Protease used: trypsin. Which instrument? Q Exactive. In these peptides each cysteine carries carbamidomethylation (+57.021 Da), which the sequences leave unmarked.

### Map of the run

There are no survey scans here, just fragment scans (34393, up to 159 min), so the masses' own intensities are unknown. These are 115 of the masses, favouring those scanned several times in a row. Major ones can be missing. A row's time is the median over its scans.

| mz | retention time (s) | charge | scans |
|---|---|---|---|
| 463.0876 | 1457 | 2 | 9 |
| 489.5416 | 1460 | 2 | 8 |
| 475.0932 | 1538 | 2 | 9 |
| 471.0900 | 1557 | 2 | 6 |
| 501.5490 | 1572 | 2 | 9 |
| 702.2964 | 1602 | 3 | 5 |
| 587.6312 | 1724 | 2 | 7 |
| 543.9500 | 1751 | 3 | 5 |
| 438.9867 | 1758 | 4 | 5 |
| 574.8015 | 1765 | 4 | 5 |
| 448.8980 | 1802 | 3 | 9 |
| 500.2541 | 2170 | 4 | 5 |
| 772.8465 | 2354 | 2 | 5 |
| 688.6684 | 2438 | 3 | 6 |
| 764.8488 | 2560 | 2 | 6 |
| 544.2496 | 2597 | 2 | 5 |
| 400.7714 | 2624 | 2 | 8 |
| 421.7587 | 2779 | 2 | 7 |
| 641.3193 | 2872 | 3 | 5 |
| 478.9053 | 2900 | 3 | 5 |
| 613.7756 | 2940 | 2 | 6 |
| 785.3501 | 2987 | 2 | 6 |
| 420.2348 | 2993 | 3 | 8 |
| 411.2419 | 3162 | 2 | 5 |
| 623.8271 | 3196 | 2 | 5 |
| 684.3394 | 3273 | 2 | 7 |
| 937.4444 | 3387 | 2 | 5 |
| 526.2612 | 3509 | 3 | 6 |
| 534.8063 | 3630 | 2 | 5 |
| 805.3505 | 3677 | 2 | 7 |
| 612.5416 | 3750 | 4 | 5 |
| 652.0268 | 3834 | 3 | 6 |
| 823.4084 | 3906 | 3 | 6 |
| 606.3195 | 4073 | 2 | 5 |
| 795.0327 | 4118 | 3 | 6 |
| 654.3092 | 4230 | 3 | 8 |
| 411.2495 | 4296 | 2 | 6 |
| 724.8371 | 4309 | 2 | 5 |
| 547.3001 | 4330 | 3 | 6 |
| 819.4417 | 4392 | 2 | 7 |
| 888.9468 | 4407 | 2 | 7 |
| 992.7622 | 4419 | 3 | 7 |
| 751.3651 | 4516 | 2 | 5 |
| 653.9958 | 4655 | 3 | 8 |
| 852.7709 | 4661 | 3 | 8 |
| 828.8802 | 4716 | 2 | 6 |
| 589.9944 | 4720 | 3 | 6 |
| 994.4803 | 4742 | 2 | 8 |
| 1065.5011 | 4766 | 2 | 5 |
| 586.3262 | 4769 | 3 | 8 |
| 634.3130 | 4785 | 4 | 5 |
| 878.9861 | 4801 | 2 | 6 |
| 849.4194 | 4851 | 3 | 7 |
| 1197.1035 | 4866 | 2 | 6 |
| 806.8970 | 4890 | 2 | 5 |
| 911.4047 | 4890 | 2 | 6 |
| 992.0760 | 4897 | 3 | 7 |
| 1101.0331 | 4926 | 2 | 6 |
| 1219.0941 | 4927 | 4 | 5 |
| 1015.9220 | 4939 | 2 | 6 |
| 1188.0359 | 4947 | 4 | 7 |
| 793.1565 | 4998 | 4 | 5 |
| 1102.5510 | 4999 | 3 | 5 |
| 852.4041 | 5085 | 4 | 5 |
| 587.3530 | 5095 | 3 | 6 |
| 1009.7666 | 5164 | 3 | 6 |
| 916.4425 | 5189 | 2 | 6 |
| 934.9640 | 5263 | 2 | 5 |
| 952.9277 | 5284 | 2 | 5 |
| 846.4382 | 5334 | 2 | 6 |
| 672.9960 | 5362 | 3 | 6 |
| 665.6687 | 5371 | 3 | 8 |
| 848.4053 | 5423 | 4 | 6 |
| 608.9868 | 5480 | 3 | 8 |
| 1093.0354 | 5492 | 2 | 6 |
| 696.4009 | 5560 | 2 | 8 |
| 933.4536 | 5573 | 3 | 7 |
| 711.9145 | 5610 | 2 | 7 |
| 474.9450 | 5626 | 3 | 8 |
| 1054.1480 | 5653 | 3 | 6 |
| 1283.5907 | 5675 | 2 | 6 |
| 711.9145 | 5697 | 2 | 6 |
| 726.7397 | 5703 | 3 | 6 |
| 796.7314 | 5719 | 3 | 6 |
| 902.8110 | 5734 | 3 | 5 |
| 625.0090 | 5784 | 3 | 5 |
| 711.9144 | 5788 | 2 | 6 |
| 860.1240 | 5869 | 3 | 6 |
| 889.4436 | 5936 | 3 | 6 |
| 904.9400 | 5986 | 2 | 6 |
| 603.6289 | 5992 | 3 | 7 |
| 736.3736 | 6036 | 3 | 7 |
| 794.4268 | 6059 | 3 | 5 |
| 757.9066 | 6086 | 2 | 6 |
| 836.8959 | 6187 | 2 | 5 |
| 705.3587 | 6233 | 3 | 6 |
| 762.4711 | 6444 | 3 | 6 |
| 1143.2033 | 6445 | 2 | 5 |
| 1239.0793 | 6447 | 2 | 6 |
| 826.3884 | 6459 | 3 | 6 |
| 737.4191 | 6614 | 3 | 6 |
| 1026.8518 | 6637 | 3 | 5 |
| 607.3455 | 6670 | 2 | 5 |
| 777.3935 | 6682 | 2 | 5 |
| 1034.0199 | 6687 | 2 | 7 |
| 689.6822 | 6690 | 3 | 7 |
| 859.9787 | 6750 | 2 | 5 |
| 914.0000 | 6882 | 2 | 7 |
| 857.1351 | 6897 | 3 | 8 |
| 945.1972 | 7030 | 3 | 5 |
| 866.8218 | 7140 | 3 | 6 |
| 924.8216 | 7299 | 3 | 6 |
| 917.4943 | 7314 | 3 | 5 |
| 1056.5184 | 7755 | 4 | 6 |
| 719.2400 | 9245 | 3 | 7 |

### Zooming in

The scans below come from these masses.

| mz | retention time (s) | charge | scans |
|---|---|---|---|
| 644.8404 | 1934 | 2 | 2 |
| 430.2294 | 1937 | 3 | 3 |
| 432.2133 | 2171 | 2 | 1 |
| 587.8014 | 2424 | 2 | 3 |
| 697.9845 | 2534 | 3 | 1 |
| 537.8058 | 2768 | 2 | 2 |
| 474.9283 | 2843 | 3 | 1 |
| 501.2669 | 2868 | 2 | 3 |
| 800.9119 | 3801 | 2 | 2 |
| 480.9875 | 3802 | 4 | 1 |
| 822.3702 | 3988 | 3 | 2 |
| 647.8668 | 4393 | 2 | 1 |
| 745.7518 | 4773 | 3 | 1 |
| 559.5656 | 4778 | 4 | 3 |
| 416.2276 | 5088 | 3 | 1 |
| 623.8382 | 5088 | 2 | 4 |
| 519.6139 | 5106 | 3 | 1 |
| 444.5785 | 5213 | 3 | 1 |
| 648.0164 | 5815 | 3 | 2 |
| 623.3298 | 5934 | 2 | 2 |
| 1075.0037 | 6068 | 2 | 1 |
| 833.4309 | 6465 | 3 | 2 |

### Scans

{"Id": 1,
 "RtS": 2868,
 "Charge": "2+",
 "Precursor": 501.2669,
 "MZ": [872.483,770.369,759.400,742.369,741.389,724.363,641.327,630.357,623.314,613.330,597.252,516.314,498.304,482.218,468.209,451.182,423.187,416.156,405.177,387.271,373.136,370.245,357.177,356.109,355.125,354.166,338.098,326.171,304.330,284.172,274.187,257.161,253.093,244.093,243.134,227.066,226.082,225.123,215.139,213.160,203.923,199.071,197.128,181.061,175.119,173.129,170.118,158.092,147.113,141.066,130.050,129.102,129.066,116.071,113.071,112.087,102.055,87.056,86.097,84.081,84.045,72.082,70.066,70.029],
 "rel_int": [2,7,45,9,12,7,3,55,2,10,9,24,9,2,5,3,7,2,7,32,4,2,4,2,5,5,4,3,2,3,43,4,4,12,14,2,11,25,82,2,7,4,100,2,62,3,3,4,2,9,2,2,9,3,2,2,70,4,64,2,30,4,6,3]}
Proposed peptide: ELENELVR 99%
Peaks accounted for: y1 175.119 | y2 274.187 | y3 387.271 | y4 516.314 | y5 630.357 | y6 759.400 | y7 872.483 | b2 243.134 | y1-NH3 158.092 | y2-NH3 257.161 | y3-NH3 370.245 | y4-H2O 498.304 | y5-NH3 613.330 | y6-H2O 741.389 | y6-NH3 742.369 | b2-H2O 225.123 | b3-H2O 354.166 | b4-H2O 468.209 | b5-H2O 597.252 | a1 102.055 | a2 215.139 | internal-LV 213.160 | internal-EN-H2O 226.082 | internal-EN 244.093 | internal-ENE-H2O 355.125 | internal-LEN 357.177 | internal-ENE 373.136 | imm(V) 72.082 | imm(E-H2O) 84.045 | imm(L/I) 86.097 | imm(N) 87.056 | imm(R-NH3) 112.087

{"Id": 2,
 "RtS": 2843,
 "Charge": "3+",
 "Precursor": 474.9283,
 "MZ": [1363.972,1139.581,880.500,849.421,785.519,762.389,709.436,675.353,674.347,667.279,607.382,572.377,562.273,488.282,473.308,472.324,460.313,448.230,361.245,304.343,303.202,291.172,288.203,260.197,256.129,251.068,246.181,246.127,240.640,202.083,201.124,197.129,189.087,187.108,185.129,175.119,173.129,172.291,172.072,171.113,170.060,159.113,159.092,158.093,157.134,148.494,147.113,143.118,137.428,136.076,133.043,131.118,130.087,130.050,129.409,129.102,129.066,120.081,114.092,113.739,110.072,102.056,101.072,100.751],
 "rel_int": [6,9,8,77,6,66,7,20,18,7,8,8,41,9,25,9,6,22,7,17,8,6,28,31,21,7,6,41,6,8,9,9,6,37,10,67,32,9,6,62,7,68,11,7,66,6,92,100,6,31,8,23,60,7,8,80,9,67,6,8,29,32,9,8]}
Proposed peptide: VAIGDSNGHVGLGVK 99%
Peaks accounted for: y1 147.113 | y2 246.181 | y3 303.202 | y5 473.308 | y6 572.377 | y7 709.436 | y9 880.500 | y12 1139.581 | b2 171.113 | y1-H2O 129.102 | y1-NH3 130.087 | a2 143.118 | imm(H) 110.072

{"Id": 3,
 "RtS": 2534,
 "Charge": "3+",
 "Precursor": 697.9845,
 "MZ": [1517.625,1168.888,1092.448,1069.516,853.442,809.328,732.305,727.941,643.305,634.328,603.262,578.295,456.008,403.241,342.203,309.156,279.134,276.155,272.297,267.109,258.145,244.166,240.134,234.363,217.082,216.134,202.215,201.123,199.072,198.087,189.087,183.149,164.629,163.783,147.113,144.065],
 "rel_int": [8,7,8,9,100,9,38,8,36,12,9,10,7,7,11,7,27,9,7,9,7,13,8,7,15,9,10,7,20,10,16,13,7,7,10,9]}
Proposed peptide: [Acetyl]-TSKEDEYGASEPLTHEEK 90%
Peaks accounted for: y1 147.113 | y2 276.155 | y5 643.305 | y7 853.442 | y9 1069.516 | b1 144.065 | b5 603.262 | b6 732.305 | y2-H2O 258.145 | b10-H2O 1092.448 | internal-SE-CO 189.087 | internal-SE-H2O 199.072 | internal-SK 216.134 | internal-SE 217.082 | internal-HE 267.109 | internal-PLTHE 578.295

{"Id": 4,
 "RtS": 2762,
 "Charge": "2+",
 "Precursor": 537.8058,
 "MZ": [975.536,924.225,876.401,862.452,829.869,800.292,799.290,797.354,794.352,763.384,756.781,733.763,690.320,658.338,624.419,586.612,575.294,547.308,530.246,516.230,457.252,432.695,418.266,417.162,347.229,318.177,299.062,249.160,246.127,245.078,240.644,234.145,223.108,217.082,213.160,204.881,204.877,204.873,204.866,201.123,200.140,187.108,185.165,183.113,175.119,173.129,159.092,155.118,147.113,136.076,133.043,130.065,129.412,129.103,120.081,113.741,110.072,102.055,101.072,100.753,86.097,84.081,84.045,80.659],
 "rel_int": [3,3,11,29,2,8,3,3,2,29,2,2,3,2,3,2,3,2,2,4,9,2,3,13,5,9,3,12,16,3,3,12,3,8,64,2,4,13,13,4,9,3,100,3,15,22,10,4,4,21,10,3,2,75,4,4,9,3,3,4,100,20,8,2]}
Proposed peptide: VLVSEEAISK 99%
Peaks accounted for: y1 147.113 | y2 234.145 | y3 347.229 | y4 418.266 | y5 547.308 | y7 763.384 | y8 862.452 | y9 975.536 | b2 213.160 | y1-H2O 129.103 | y6-H2O 658.338 | a2 185.165 | internal-IS-CO 173.129 | internal-IS-H2O 183.113 | internal-VS 187.108 | internal-IS 201.123 | internal-SE 217.082 | internal-SEEA 417.162 | imm(E-H2O) 84.045 | imm(K-NH3) 84.081 | imm(L/I) 86.097 | imm(E) 102.055

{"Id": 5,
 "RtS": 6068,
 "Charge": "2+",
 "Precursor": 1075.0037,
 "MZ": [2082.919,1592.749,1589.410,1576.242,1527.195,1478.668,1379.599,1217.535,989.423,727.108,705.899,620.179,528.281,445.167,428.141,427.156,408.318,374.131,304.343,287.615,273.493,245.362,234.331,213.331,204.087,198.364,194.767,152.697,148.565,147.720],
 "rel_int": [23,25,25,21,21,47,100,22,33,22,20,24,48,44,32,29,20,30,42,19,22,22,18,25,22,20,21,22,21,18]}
Proposed peptide: DSNGAILVYDITDEDSFFK 90%
Peaks accounted for: y4 528.281 | y11 1379.599 | y12 1478.668 | b4 374.131 | b5 445.167 | b5-H2O 427.156 | b5-NH3 428.141

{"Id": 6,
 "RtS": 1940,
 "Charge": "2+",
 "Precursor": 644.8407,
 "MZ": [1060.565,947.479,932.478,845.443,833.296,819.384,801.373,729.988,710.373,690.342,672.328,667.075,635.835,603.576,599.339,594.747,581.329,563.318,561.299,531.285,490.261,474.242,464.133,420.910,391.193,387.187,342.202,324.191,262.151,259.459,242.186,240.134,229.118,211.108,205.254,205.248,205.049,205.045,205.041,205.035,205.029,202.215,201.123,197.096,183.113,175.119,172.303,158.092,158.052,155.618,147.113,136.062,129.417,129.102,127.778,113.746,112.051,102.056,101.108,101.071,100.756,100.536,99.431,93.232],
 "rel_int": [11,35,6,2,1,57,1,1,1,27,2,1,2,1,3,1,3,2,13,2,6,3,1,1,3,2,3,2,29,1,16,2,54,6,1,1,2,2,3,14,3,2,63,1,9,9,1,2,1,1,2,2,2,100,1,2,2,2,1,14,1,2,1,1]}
Proposed peptide: EVIKEEAVESR 99%
Peaks accounted for: y1 175.119 | y2 262.151 | y3 391.193 | y4 490.261 | y5 561.299 | y6 690.342 | y7 819.384 | y8 947.479 | y8++ 474.242 | y9 1060.565 | b2 229.118 | b3 342.202 | b5 599.339 | y1-NH3 158.092 | y6-H2O 672.328 | y7-H2O 801.373 | b2-H2O 211.108 | b3-H2O 324.191 | b5-H2O 581.329 | b6-H2O 710.373 | a1 102.056 | a2 201.123 | precursor-H2O++ 635.835 | internal-IK 242.186 | internal-KEE 387.187 | imm(K) 101.108

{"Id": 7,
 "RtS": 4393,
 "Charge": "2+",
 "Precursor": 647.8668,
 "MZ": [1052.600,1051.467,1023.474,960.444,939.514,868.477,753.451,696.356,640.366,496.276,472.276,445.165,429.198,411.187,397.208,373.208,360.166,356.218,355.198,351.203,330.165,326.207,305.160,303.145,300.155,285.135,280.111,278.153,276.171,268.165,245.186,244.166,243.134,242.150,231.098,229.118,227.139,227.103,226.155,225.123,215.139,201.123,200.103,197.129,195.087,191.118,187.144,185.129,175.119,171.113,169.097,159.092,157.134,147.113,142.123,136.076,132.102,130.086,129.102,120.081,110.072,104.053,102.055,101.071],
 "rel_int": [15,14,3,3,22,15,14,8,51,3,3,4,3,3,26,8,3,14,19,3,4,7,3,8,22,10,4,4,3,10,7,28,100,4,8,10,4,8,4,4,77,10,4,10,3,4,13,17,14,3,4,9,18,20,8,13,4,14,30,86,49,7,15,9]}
Proposed peptide: LELADLPAVEPK 99%
Peaks accounted for: y1 147.113 | y2 244.166 | y3 373.208 | y4 472.276 | y6 640.366 | y7 753.451 | y8 868.477 | y9 939.514 | y10 1052.600 | b2 243.134 | b3 356.218 | y1-H2O 129.102 | y1-NH3 130.086 | y2-H2O 226.155 | y2-NH3 227.139 | y3-H2O 355.198 | b2-H2O 225.123 | a2 215.139 | internal-LA-CO 157.134 | internal-PA 169.097 | internal-AV 171.113 | internal-LA 185.129 | internal-DL-CO 201.123 | internal-EP 227.103 | internal-DL 229.118 | internal-PAV 268.165 | internal-LAD 300.155 | internal-ADLP 397.208 | internal-ELAD 429.198 | imm(E) 102.055

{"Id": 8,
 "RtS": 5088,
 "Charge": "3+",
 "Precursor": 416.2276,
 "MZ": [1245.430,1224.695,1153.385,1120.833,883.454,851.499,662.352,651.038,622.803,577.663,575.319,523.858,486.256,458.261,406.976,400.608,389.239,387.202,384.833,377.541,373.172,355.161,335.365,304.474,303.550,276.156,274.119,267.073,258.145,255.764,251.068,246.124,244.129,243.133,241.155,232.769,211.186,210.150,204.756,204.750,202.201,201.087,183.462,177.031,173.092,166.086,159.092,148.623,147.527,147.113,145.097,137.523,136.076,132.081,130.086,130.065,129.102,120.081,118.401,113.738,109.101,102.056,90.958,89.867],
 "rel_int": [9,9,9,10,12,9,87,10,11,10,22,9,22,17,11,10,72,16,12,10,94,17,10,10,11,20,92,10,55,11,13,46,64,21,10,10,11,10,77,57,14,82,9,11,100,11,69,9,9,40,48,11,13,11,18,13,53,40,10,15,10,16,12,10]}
Proposed peptide: TAAEIVSWLEK 99%
Peaks accounted for: y1 147.113 | y2 276.156 | y3 389.239 | y4 575.319 | y5 662.352 | b2 173.092 | b3 244.129 | b4 373.172 | b5 486.256 | y1-H2O 129.102 | y1-NH3 130.086 | y2-H2O 258.145 | b4-H2O 355.161 | a2 145.097 | a5 458.261 | internal-AE 201.087 | internal-EI 243.133 | internal-SW-CO 246.124 | internal-SW 274.119 | internal-SWL 387.202 | imm(E) 102.056 | imm(W) 159.092

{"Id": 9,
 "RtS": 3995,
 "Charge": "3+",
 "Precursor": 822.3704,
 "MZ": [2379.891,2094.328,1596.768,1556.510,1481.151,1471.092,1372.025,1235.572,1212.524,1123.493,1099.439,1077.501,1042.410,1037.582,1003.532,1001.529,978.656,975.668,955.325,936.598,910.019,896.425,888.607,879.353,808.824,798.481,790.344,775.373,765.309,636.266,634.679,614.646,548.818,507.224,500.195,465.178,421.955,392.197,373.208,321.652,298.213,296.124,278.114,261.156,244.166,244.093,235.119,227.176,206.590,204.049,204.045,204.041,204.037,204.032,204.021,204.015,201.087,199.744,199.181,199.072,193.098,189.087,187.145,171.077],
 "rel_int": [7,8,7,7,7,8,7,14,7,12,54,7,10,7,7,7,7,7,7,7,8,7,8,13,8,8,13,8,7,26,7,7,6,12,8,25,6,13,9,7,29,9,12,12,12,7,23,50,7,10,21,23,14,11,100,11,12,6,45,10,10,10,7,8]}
Proposed peptide: ESPFPHSIAEGTIGYNEEDMNK 90%
Peaks accounted for: y2 261.156 | y3 392.197 | y4 507.224 | y5 636.266 | y6 765.309 | y7 879.353 | y8 1042.410 | y9 1099.439 | y10 1212.524 | b2-H2O 199.072 | b3-H2O 296.124 | b10-H2O 1077.501 | b12-H2O 1235.572 | a2 189.087

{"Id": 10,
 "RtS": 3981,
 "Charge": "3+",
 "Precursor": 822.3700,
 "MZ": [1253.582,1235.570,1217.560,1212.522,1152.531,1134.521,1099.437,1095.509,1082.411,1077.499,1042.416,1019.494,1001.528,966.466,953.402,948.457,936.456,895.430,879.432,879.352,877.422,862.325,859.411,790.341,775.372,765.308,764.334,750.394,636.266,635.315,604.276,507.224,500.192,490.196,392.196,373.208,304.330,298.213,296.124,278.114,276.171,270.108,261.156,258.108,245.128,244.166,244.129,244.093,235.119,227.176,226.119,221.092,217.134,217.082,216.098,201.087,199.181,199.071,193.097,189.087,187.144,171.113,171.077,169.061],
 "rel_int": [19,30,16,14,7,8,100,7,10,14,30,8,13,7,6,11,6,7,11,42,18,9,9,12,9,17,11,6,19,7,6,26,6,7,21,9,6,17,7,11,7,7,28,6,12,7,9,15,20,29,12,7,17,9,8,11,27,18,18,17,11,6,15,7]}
The same precursor as scan 9 and at about the same time. The peaks in common include that scan's y3, y4, y5, y6, y7, y8, y9 and y10.
Proposed peptide: ESPFPHSIAEGTIGYNEEDMNK 99%
Peaks accounted for: y2 261.156 | y3 392.196 | y4 507.224 | y5 636.266 | y6 765.308 | y7 879.352 | y8 1042.416 | y9 1099.437 | y10 1212.522 | b2 217.082 | b8 895.430 | b9 966.466 | b10 1095.509 | b11 1152.531 | b12 1253.582 | y2-NH3 244.129 | y4-NH3 490.196 | y7-NH3 862.325 | y9-NH3 1082.411 | b2-H2O 199.071 | b3-H2O 296.124 | b7-H2O 764.334 | b8-H2O 877.422 | b9-H2O 948.457 | b10-H2O 1077.499 | b11-H2O 1134.521 | b12-H2O 1235.570 | a2 189.087 | internal-IG 171.113 | internal-GY-CO 193.097 | internal-AE 201.087 | internal-NE-CO 216.098 | internal-PF-CO 217.134 | internal-GY 221.092 | internal-PH 235.119 | internal-NE 244.093 | internal-PF 245.128 | internal-AEG 258.108 | internal-YN 278.114 | internal-PHSIAE 635.315

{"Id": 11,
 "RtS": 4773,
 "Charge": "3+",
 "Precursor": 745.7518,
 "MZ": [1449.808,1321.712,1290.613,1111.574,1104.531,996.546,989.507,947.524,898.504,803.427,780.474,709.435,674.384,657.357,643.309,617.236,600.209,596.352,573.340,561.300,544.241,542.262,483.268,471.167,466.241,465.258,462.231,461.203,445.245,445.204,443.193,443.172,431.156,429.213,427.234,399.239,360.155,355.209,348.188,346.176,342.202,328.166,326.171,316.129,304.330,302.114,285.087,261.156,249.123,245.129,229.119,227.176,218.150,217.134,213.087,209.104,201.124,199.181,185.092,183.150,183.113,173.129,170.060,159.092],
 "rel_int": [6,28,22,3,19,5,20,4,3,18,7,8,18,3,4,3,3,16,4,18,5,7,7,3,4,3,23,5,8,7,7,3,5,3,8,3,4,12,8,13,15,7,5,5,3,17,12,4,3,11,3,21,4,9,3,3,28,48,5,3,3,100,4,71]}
Proposed peptide: ILDPFTVKPIDSEAIIQHAK 99%
Peaks accounted for: y2 218.150 | y3 355.209 | y4 483.268 | y5 596.352 | y6 709.435 | y7 780.474 | y9 996.546 | y10 1111.574 | y12 1321.712 | y13 1449.808 | y17++ 947.524 | b2 227.176 | b3 342.202 | y2-NH3 201.124 | y4-H2O 465.258 | y4-NH3 466.241 | a2 199.181 | internal-LDP 326.171 | internal-PFT-H2O 328.166 | internal-PFT 346.176 | internal-DPF 360.155 | internal-PFTV 445.245 | internal-DPFT 461.203 | internal-PFTVK 573.340

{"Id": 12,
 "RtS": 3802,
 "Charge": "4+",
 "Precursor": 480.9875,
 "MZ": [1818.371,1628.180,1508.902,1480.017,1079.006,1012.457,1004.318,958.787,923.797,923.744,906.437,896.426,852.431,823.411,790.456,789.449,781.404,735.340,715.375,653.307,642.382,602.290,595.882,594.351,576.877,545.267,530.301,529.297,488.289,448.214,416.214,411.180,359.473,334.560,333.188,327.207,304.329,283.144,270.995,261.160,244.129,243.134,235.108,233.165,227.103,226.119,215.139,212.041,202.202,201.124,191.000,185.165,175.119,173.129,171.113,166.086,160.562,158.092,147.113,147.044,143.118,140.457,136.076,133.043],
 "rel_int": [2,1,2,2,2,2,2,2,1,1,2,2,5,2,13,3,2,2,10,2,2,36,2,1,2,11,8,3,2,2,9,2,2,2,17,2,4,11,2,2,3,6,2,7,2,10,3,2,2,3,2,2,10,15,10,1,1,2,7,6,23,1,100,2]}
Proposed peptide: YFDKLEICHLGPDSAR 99%
Peaks accounted for: y1 175.119 | y3 333.188 | y4 448.214 | y5 545.267 | y6 602.290 | y7 715.375 | y8 852.431 | y9 1012.457 | y1-NH3 158.092 | a2 283.144 | internal-LG-CO 143.118 | internal-LG 171.113 | internal-LE-CO 215.139 | internal-LE 243.134 | internal-DK 244.129 | internal-ICH 411.180 | imm(C(cam)) 133.043 | imm(Y) 136.076

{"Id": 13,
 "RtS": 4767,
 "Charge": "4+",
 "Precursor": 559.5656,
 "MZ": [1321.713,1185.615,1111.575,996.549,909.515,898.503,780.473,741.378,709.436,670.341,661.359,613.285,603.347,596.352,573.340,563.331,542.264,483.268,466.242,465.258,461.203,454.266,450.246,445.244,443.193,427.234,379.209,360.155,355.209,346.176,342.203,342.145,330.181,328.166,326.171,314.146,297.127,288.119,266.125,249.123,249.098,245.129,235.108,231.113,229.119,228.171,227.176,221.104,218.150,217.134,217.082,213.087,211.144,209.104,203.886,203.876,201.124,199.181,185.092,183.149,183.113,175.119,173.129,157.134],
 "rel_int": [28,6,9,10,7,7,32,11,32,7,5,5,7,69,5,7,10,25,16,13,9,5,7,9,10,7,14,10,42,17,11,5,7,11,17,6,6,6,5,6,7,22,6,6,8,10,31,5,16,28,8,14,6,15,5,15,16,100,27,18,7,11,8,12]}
The same neutral mass as scan 11, at another charge and at about the same time. Recurring here: that scan's y3, y4, y5, y6, y7, y9, y10 and y12.
Proposed peptide: ILDPFTVKPIDSEAIIQHAK 99%
Peaks accounted for: y2 218.150 | y3 355.209 | y4 483.268 | y5 596.352 | y6 709.436 | y7 780.473 | y8 909.515 | y9 996.549 | y10 1111.575 | y12 1321.713 | y12++ 661.359 | b2 227.176 | b3 342.203 | y2-NH3 201.124 | y4-H2O 465.258 | y4-NH3 466.242 | a2 199.181 | internal-PI-CO 183.149 | internal-DP-CO 185.092 | internal-HA 209.104 | internal-PI 211.144 | internal-DP 213.087 | internal-SE 217.082 | internal-PF-CO 217.134 | internal-VK 228.171 | internal-LD 229.119 | internal-FT-H2O 231.113 | internal-PF 245.129 | internal-FT 249.123 | internal-QH 266.125 | internal-SEA 288.119 | internal-LDP 326.171 | internal-PFT-H2O 328.166 | internal-PFT 346.176 | internal-DPF 360.155 | internal-IQH 379.209 | internal-PFTV 445.244 | internal-IQHA 450.246 | internal-KPID 454.266 | internal-DPFT 461.203 | internal-PFTVK 573.340 | internal-PIDSEA 613.285

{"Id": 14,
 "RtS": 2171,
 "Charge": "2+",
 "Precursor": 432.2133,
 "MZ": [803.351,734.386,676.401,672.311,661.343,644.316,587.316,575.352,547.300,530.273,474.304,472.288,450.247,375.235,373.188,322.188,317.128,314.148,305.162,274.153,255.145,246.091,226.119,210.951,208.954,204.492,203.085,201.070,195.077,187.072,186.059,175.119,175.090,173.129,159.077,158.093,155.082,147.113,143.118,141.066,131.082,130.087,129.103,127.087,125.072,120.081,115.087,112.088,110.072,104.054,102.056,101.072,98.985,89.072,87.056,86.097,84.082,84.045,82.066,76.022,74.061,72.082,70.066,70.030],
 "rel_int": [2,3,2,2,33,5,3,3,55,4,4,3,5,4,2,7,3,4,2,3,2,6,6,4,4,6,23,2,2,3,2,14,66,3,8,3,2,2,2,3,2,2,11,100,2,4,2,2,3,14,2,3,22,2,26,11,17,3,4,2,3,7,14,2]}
Proposed peptide: AMNPQFR 99%
Peaks accounted for: y1 175.119 | y2 322.188 | y3 450.247 | y4 547.300 | y4++ 274.153 | y5 661.343 | b2 203.085 | b3 317.128 | y1-NH3 158.093 | y2-NH3 305.162 | y4-NH3 530.273 | y5-NH3 644.316 | a2 175.090 | internal-PQ 226.119 | internal-MN 246.091 | internal-PQF 373.188 | imm(P) 70.066 | imm(Q-NH3) 84.045 | imm(N) 87.056 | imm(Q) 101.072 | imm(M) 104.054 | imm(R-NH3) 112.088 | imm(F) 120.081

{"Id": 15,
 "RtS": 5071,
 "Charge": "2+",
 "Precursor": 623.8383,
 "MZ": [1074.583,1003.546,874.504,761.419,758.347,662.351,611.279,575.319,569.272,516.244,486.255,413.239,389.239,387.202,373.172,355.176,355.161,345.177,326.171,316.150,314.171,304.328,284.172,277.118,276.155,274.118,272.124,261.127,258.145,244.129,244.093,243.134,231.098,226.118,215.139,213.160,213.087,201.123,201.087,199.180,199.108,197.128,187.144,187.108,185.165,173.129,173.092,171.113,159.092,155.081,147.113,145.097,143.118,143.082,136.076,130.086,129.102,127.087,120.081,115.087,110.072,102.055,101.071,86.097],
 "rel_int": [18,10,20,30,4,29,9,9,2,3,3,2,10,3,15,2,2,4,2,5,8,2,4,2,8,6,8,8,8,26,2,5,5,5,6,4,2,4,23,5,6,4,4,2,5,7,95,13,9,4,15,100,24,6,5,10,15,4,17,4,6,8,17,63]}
Same neutral mass as scan 8, in a different charge state and at about the same time. Shared peaks include that scan's b3, b4, b5, y1, y2, y3, y4 and y5.
Proposed peptide: TAAEIVSWLEK 99%
Peaks accounted for: y1 147.113 | y2 276.155 | y3 389.239 | y4 575.319 | y5 662.351 | y6 761.419 | y7 874.504 | y8 1003.546 | y9 1074.583 | b2 173.092 | b3 244.129 | b4 373.172 | b5 486.255 | y1-H2O 129.102 | y1-NH3 130.086 | y2-H2O 258.145 | b2-H2O 155.081 | b3-H2O 226.118 | b4-H2O 355.161 | a2 145.097 | a4 345.177 | internal-AA-CO 115.087 | internal-AA 143.082 | internal-IV-CO 185.165 | internal-VS 187.108 | internal-AE 201.087 | internal-IV 213.160 | internal-EI-CO 215.139 | internal-EI 243.134 | internal-AAE 272.124 | internal-SW 274.118 | internal-AEI 314.171 | internal-SWL 387.202 | internal-AEIV 413.239 | internal-SWLE 516.244 | imm(L/I) 86.097 | imm(E) 102.055 | imm(W) 159.092

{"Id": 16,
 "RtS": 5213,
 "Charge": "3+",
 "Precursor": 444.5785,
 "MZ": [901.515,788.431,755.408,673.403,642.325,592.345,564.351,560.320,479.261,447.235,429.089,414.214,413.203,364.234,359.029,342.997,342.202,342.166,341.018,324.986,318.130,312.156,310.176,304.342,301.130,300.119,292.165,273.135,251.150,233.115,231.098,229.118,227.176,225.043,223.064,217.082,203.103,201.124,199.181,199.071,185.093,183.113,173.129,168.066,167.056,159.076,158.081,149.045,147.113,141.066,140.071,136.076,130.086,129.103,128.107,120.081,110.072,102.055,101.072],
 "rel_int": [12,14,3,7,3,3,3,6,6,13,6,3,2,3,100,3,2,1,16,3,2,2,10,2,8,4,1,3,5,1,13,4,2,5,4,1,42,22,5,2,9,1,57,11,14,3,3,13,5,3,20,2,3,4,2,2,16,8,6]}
Proposed peptide: TESLLDLLHYK 99%
Peaks accounted for: y1 147.113 | y2 310.176 | y3 447.235 | y4 560.320 | y5 673.403 | y6 788.431 | y7 901.515 | b2 231.098 | b3 318.130 | y1-H2O 129.103 | y1-NH3 130.086 | y2-H2O 292.165 | b3-H2O 300.119 | b4-H2O 413.203 | a2 203.103 | internal-LLD 342.202 | internal-LLH 364.234 | internal-LHY 414.214 | internal-DLLH 479.261 | imm(E) 102.055 | imm(H) 110.072 | imm(Y) 136.076

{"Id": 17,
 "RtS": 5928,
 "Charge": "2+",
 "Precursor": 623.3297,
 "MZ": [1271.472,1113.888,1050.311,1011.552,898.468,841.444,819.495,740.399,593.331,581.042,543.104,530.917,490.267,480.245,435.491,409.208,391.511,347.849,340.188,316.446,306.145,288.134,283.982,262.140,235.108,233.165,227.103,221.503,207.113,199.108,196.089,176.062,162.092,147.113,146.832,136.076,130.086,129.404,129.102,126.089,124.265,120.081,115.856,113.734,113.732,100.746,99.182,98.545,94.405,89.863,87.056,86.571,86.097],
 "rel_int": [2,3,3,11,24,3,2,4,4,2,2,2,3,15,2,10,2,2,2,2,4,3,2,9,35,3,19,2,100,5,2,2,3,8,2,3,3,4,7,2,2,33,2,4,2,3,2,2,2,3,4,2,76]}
Proposed peptide: SFIGTFLAFDK 99%
Peaks accounted for: y1 147.113 | y2 262.140 | y3 409.208 | y4 480.245 | y5 593.331 | y6 740.399 | y7 841.444 | y8 898.468 | y9 1011.552 | b2 235.108 | y1-H2O 129.102 | y1-NH3 130.086 | a2 207.113 | internal-GTF-H2O 288.134 | internal-GTF 306.145 | imm(L/I) 86.097 | imm(F) 120.081

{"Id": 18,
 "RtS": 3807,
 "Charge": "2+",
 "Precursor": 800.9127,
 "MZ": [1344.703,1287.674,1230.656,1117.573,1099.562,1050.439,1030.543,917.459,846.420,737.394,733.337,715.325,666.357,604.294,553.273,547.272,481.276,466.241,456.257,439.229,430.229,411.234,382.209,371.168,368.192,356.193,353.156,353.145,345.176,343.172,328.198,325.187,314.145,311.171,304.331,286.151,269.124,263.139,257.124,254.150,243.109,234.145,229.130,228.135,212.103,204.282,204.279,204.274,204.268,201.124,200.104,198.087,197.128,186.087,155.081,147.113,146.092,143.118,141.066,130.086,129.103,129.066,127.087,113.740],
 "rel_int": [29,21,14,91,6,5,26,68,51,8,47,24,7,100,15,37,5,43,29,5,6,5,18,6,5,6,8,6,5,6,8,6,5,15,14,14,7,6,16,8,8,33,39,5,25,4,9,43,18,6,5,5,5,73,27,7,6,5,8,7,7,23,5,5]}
Proposed peptide: GAGAGGLSLAIEGPSESK 99%
Peaks accounted for: y1 147.113 | y2 234.145 | y5 547.272 | y6 604.294 | y7 733.337 | y8 846.420 | y9 917.459 | y10 1030.543 | y11 1117.573 | y12 1230.656 | y13 1287.674 | y14 1344.703 | b2 129.066 | b3 186.087 | b4 257.124 | b5 314.145 | b6 371.168 | y1-H2O 129.103 | y1-NH3 130.086 | y3-H2O 345.176 | y7-H2O 715.325 | y11-H2O 1099.562 | b6-H2O 353.156 | b7-H2O 466.241 | b8-H2O 553.273 | b9-H2O 666.357 | b10-H2O 737.394 | a4 229.130 | a5 286.151 | a6 343.172 | internal-GP-CO 127.087 | internal-GP 155.081 | internal-AGA 200.104 | internal-LS 201.124 | internal-GGL 228.135 | internal-GAGG 243.109

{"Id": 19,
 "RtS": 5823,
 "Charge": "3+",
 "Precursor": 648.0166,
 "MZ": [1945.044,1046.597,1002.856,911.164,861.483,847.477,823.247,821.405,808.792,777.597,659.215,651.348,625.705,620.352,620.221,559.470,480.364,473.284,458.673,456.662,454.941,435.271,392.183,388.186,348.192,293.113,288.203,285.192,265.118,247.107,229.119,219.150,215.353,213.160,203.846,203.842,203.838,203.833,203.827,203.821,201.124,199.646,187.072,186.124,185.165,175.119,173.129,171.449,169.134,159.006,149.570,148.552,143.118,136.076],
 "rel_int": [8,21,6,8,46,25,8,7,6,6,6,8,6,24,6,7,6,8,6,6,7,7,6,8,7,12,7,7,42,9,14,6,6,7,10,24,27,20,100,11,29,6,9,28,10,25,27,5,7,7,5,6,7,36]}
Proposed peptide: EYLVEYVGKPITDLFR 90%
Peaks accounted for: y1 175.119 | y3 435.271 | y5 651.348 | y7 861.483 | y9 1046.597 | b2 293.113 | b3-H2O 388.186 | a2 265.118 | internal-VGK 285.192 | internal-VEY 392.183 | imm(Y) 136.076

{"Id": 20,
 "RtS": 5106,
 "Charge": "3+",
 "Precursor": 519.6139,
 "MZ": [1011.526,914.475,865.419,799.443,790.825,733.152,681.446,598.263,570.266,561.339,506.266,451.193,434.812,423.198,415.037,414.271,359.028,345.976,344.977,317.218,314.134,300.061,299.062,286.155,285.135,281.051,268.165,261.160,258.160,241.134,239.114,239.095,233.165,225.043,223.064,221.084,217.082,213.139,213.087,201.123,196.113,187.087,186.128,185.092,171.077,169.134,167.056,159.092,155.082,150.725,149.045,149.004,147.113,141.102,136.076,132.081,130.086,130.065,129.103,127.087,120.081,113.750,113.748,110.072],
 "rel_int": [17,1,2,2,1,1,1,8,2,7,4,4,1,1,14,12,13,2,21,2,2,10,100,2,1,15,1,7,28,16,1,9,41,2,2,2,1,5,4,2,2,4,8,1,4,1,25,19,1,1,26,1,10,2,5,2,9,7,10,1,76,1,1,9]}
Proposed peptide: FIWVPDTHFPGIK 99%
Peaks accounted for: y1 147.113 | y3 317.218 | y4 414.271 | y5 561.339 | y7 799.443 | y8 914.475 | y9 1011.526 | y9++ 506.266 | b2 261.160 | y1-H2O 129.103 | y1-NH3 130.086 | a2 233.165 | internal-PGI 268.165 | internal-PDT 314.134 | internal-PDTH 451.193 | internal-PDTHF 598.263 | imm(H) 110.072 | imm(F) 120.081 | imm(W) 159.092

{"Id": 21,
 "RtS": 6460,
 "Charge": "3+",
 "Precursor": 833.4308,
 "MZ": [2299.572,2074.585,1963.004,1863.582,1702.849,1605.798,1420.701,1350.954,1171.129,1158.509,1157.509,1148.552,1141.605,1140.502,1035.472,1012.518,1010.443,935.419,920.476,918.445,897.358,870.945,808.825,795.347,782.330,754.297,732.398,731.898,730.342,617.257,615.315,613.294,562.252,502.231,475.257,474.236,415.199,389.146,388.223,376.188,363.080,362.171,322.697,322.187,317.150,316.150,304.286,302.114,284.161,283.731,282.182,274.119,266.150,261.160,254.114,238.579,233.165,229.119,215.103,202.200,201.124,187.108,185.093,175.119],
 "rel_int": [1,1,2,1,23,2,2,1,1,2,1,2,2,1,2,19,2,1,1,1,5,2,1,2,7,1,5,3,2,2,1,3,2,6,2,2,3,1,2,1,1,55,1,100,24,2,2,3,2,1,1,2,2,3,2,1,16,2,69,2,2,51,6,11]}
Proposed peptide: EQMLIFLSDARWESFLGWLR as its M+1 isotope 40% / GSASFGSKSLSCLGGSRSLALSAAAR 10% / anything else 50%
Peaks accounted for (top candidate): y1 175.119 | y4++ 266.150 | y5++ 322.697 | b3 389.146 | b4 502.231 | b5 615.315 | b10 1148.552 | b17++ 1012.518 | y13-NH3 1605.798 | b15-H2O++ 918.445 | a4 474.236

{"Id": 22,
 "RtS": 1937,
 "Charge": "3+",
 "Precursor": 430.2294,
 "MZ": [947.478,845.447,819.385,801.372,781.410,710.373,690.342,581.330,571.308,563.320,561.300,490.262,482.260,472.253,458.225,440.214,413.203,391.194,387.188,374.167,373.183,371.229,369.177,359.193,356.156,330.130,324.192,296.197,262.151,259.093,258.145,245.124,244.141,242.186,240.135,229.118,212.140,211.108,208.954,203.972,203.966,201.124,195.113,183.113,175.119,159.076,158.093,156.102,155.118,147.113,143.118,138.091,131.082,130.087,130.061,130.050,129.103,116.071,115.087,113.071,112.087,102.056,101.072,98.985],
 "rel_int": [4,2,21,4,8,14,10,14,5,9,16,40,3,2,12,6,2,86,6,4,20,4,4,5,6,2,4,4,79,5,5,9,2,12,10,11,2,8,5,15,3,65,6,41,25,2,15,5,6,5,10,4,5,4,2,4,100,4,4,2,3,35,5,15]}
The same neutral mass as scan 6, at another charge and at about the same time. Recurring here: that scan's y1, y2, y3, y4, y5, y6, y7 and y8.
Proposed peptide: EVIKEEAVESR 99%
Peaks accounted for: y1 175.119 | y2 262.151 | y3 391.194 | y4 490.262 | y5 561.300 | y6 690.342 | y7 819.385 | y8 947.478 | b2 229.118 | y1-NH3 158.093 | y2-H2O 244.141 | y2-NH3 245.124 | y3-H2O 373.183 | y3-NH3 374.167 | y4-H2O 472.253 | y7-H2O 801.372 | b2-H2O 211.108 | b3-H2O 324.192 | b5-H2O 581.330 | b6-H2O 710.373 | b7-H2O 781.410 | a1 102.056 | a2 201.124 | internal-KE-H2O 240.135 | internal-IK 242.186 | internal-KE 258.145 | internal-EE 259.093 | internal-EEA 330.130 | internal-KEE-H2O 369.177 | internal-IKE 371.229 | internal-KEE 387.188 | internal-KEEA 458.225 | imm(R-NH3) 112.087

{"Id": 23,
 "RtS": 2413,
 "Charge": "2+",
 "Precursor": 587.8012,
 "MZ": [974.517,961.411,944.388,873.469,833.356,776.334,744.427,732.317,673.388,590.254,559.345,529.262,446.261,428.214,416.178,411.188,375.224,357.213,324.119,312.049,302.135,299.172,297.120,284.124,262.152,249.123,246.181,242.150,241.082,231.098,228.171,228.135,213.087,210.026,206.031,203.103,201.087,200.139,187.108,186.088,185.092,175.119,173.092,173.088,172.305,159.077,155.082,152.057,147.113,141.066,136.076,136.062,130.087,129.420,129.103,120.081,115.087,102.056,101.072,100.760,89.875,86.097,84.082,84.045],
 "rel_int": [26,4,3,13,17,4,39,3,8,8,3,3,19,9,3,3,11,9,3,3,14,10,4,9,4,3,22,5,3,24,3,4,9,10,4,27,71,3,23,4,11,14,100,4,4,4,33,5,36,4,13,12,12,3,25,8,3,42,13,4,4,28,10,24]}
Proposed peptide: AETEANLAEVK 99%
Peaks accounted for: y1 147.113 | y2 246.181 | y3 375.224 | y4 446.261 | y5 559.345 | y6 673.388 | y7 744.427 | y8 873.469 | y9 974.517 | b2 201.087 | b3 302.135 | y1-H2O 129.103 | y1-NH3 130.087 | y2-H2O 228.171 | y3-H2O 357.213 | b3-H2O 284.124 | a2 173.092 | internal-AN 186.088 | internal-NL-CO 200.139 | internal-ET-CO 203.103 | internal-ET-H2O 213.087 | internal-NL 228.135 | internal-ET 231.098 | internal-ANL 299.172 | internal-TEAN 416.178 | internal-EANL 428.214 | imm(E-H2O) 84.045 | imm(K-NH3) 84.082 | imm(L/I) 86.097 | imm(E) 102.056

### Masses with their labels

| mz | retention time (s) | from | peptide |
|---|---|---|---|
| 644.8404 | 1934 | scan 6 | EVIKEEAVESR |
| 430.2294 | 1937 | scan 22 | EVIKEEAVESR |
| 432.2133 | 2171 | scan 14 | AMNPQFR |
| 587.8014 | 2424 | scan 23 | AETEANLAEVK |
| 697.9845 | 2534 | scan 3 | [Acetyl]-TSKEDEYGASEPLTHEEK |
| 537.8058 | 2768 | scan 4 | VLVSEEAISK |
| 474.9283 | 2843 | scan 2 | VAIGDSNGHVGLGVK |
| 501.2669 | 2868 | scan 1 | ELENELVR |
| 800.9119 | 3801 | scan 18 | GAGAGGLSLAIEGPSESK |
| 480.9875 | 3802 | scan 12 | YFDKLEICHLGPDSAR |
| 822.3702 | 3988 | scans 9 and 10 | ESPFPHSIAEGTIGYNEEDMNK |
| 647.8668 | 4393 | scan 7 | LELADLPAVEPK |
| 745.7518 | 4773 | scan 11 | ILDPFTVKPIDSEAIIQHAK |
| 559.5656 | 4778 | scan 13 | ILDPFTVKPIDSEAIIQHAK |
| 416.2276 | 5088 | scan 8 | TAAEIVSWLEK |
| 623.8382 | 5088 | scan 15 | TAAEIVSWLEK |
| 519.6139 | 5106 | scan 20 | FIWVPDTHFPGIK |
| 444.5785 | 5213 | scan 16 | TESLLDLLHYK |
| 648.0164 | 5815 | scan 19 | EYLVEYVGKPITDLFR |
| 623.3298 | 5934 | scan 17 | SFIGTFLAFDK |
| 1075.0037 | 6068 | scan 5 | DSNGAILVYDITDEDSFFK |
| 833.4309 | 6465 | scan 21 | EQMLIFLSDARWESFLGWLR as its M+1 isotope (only a guess) |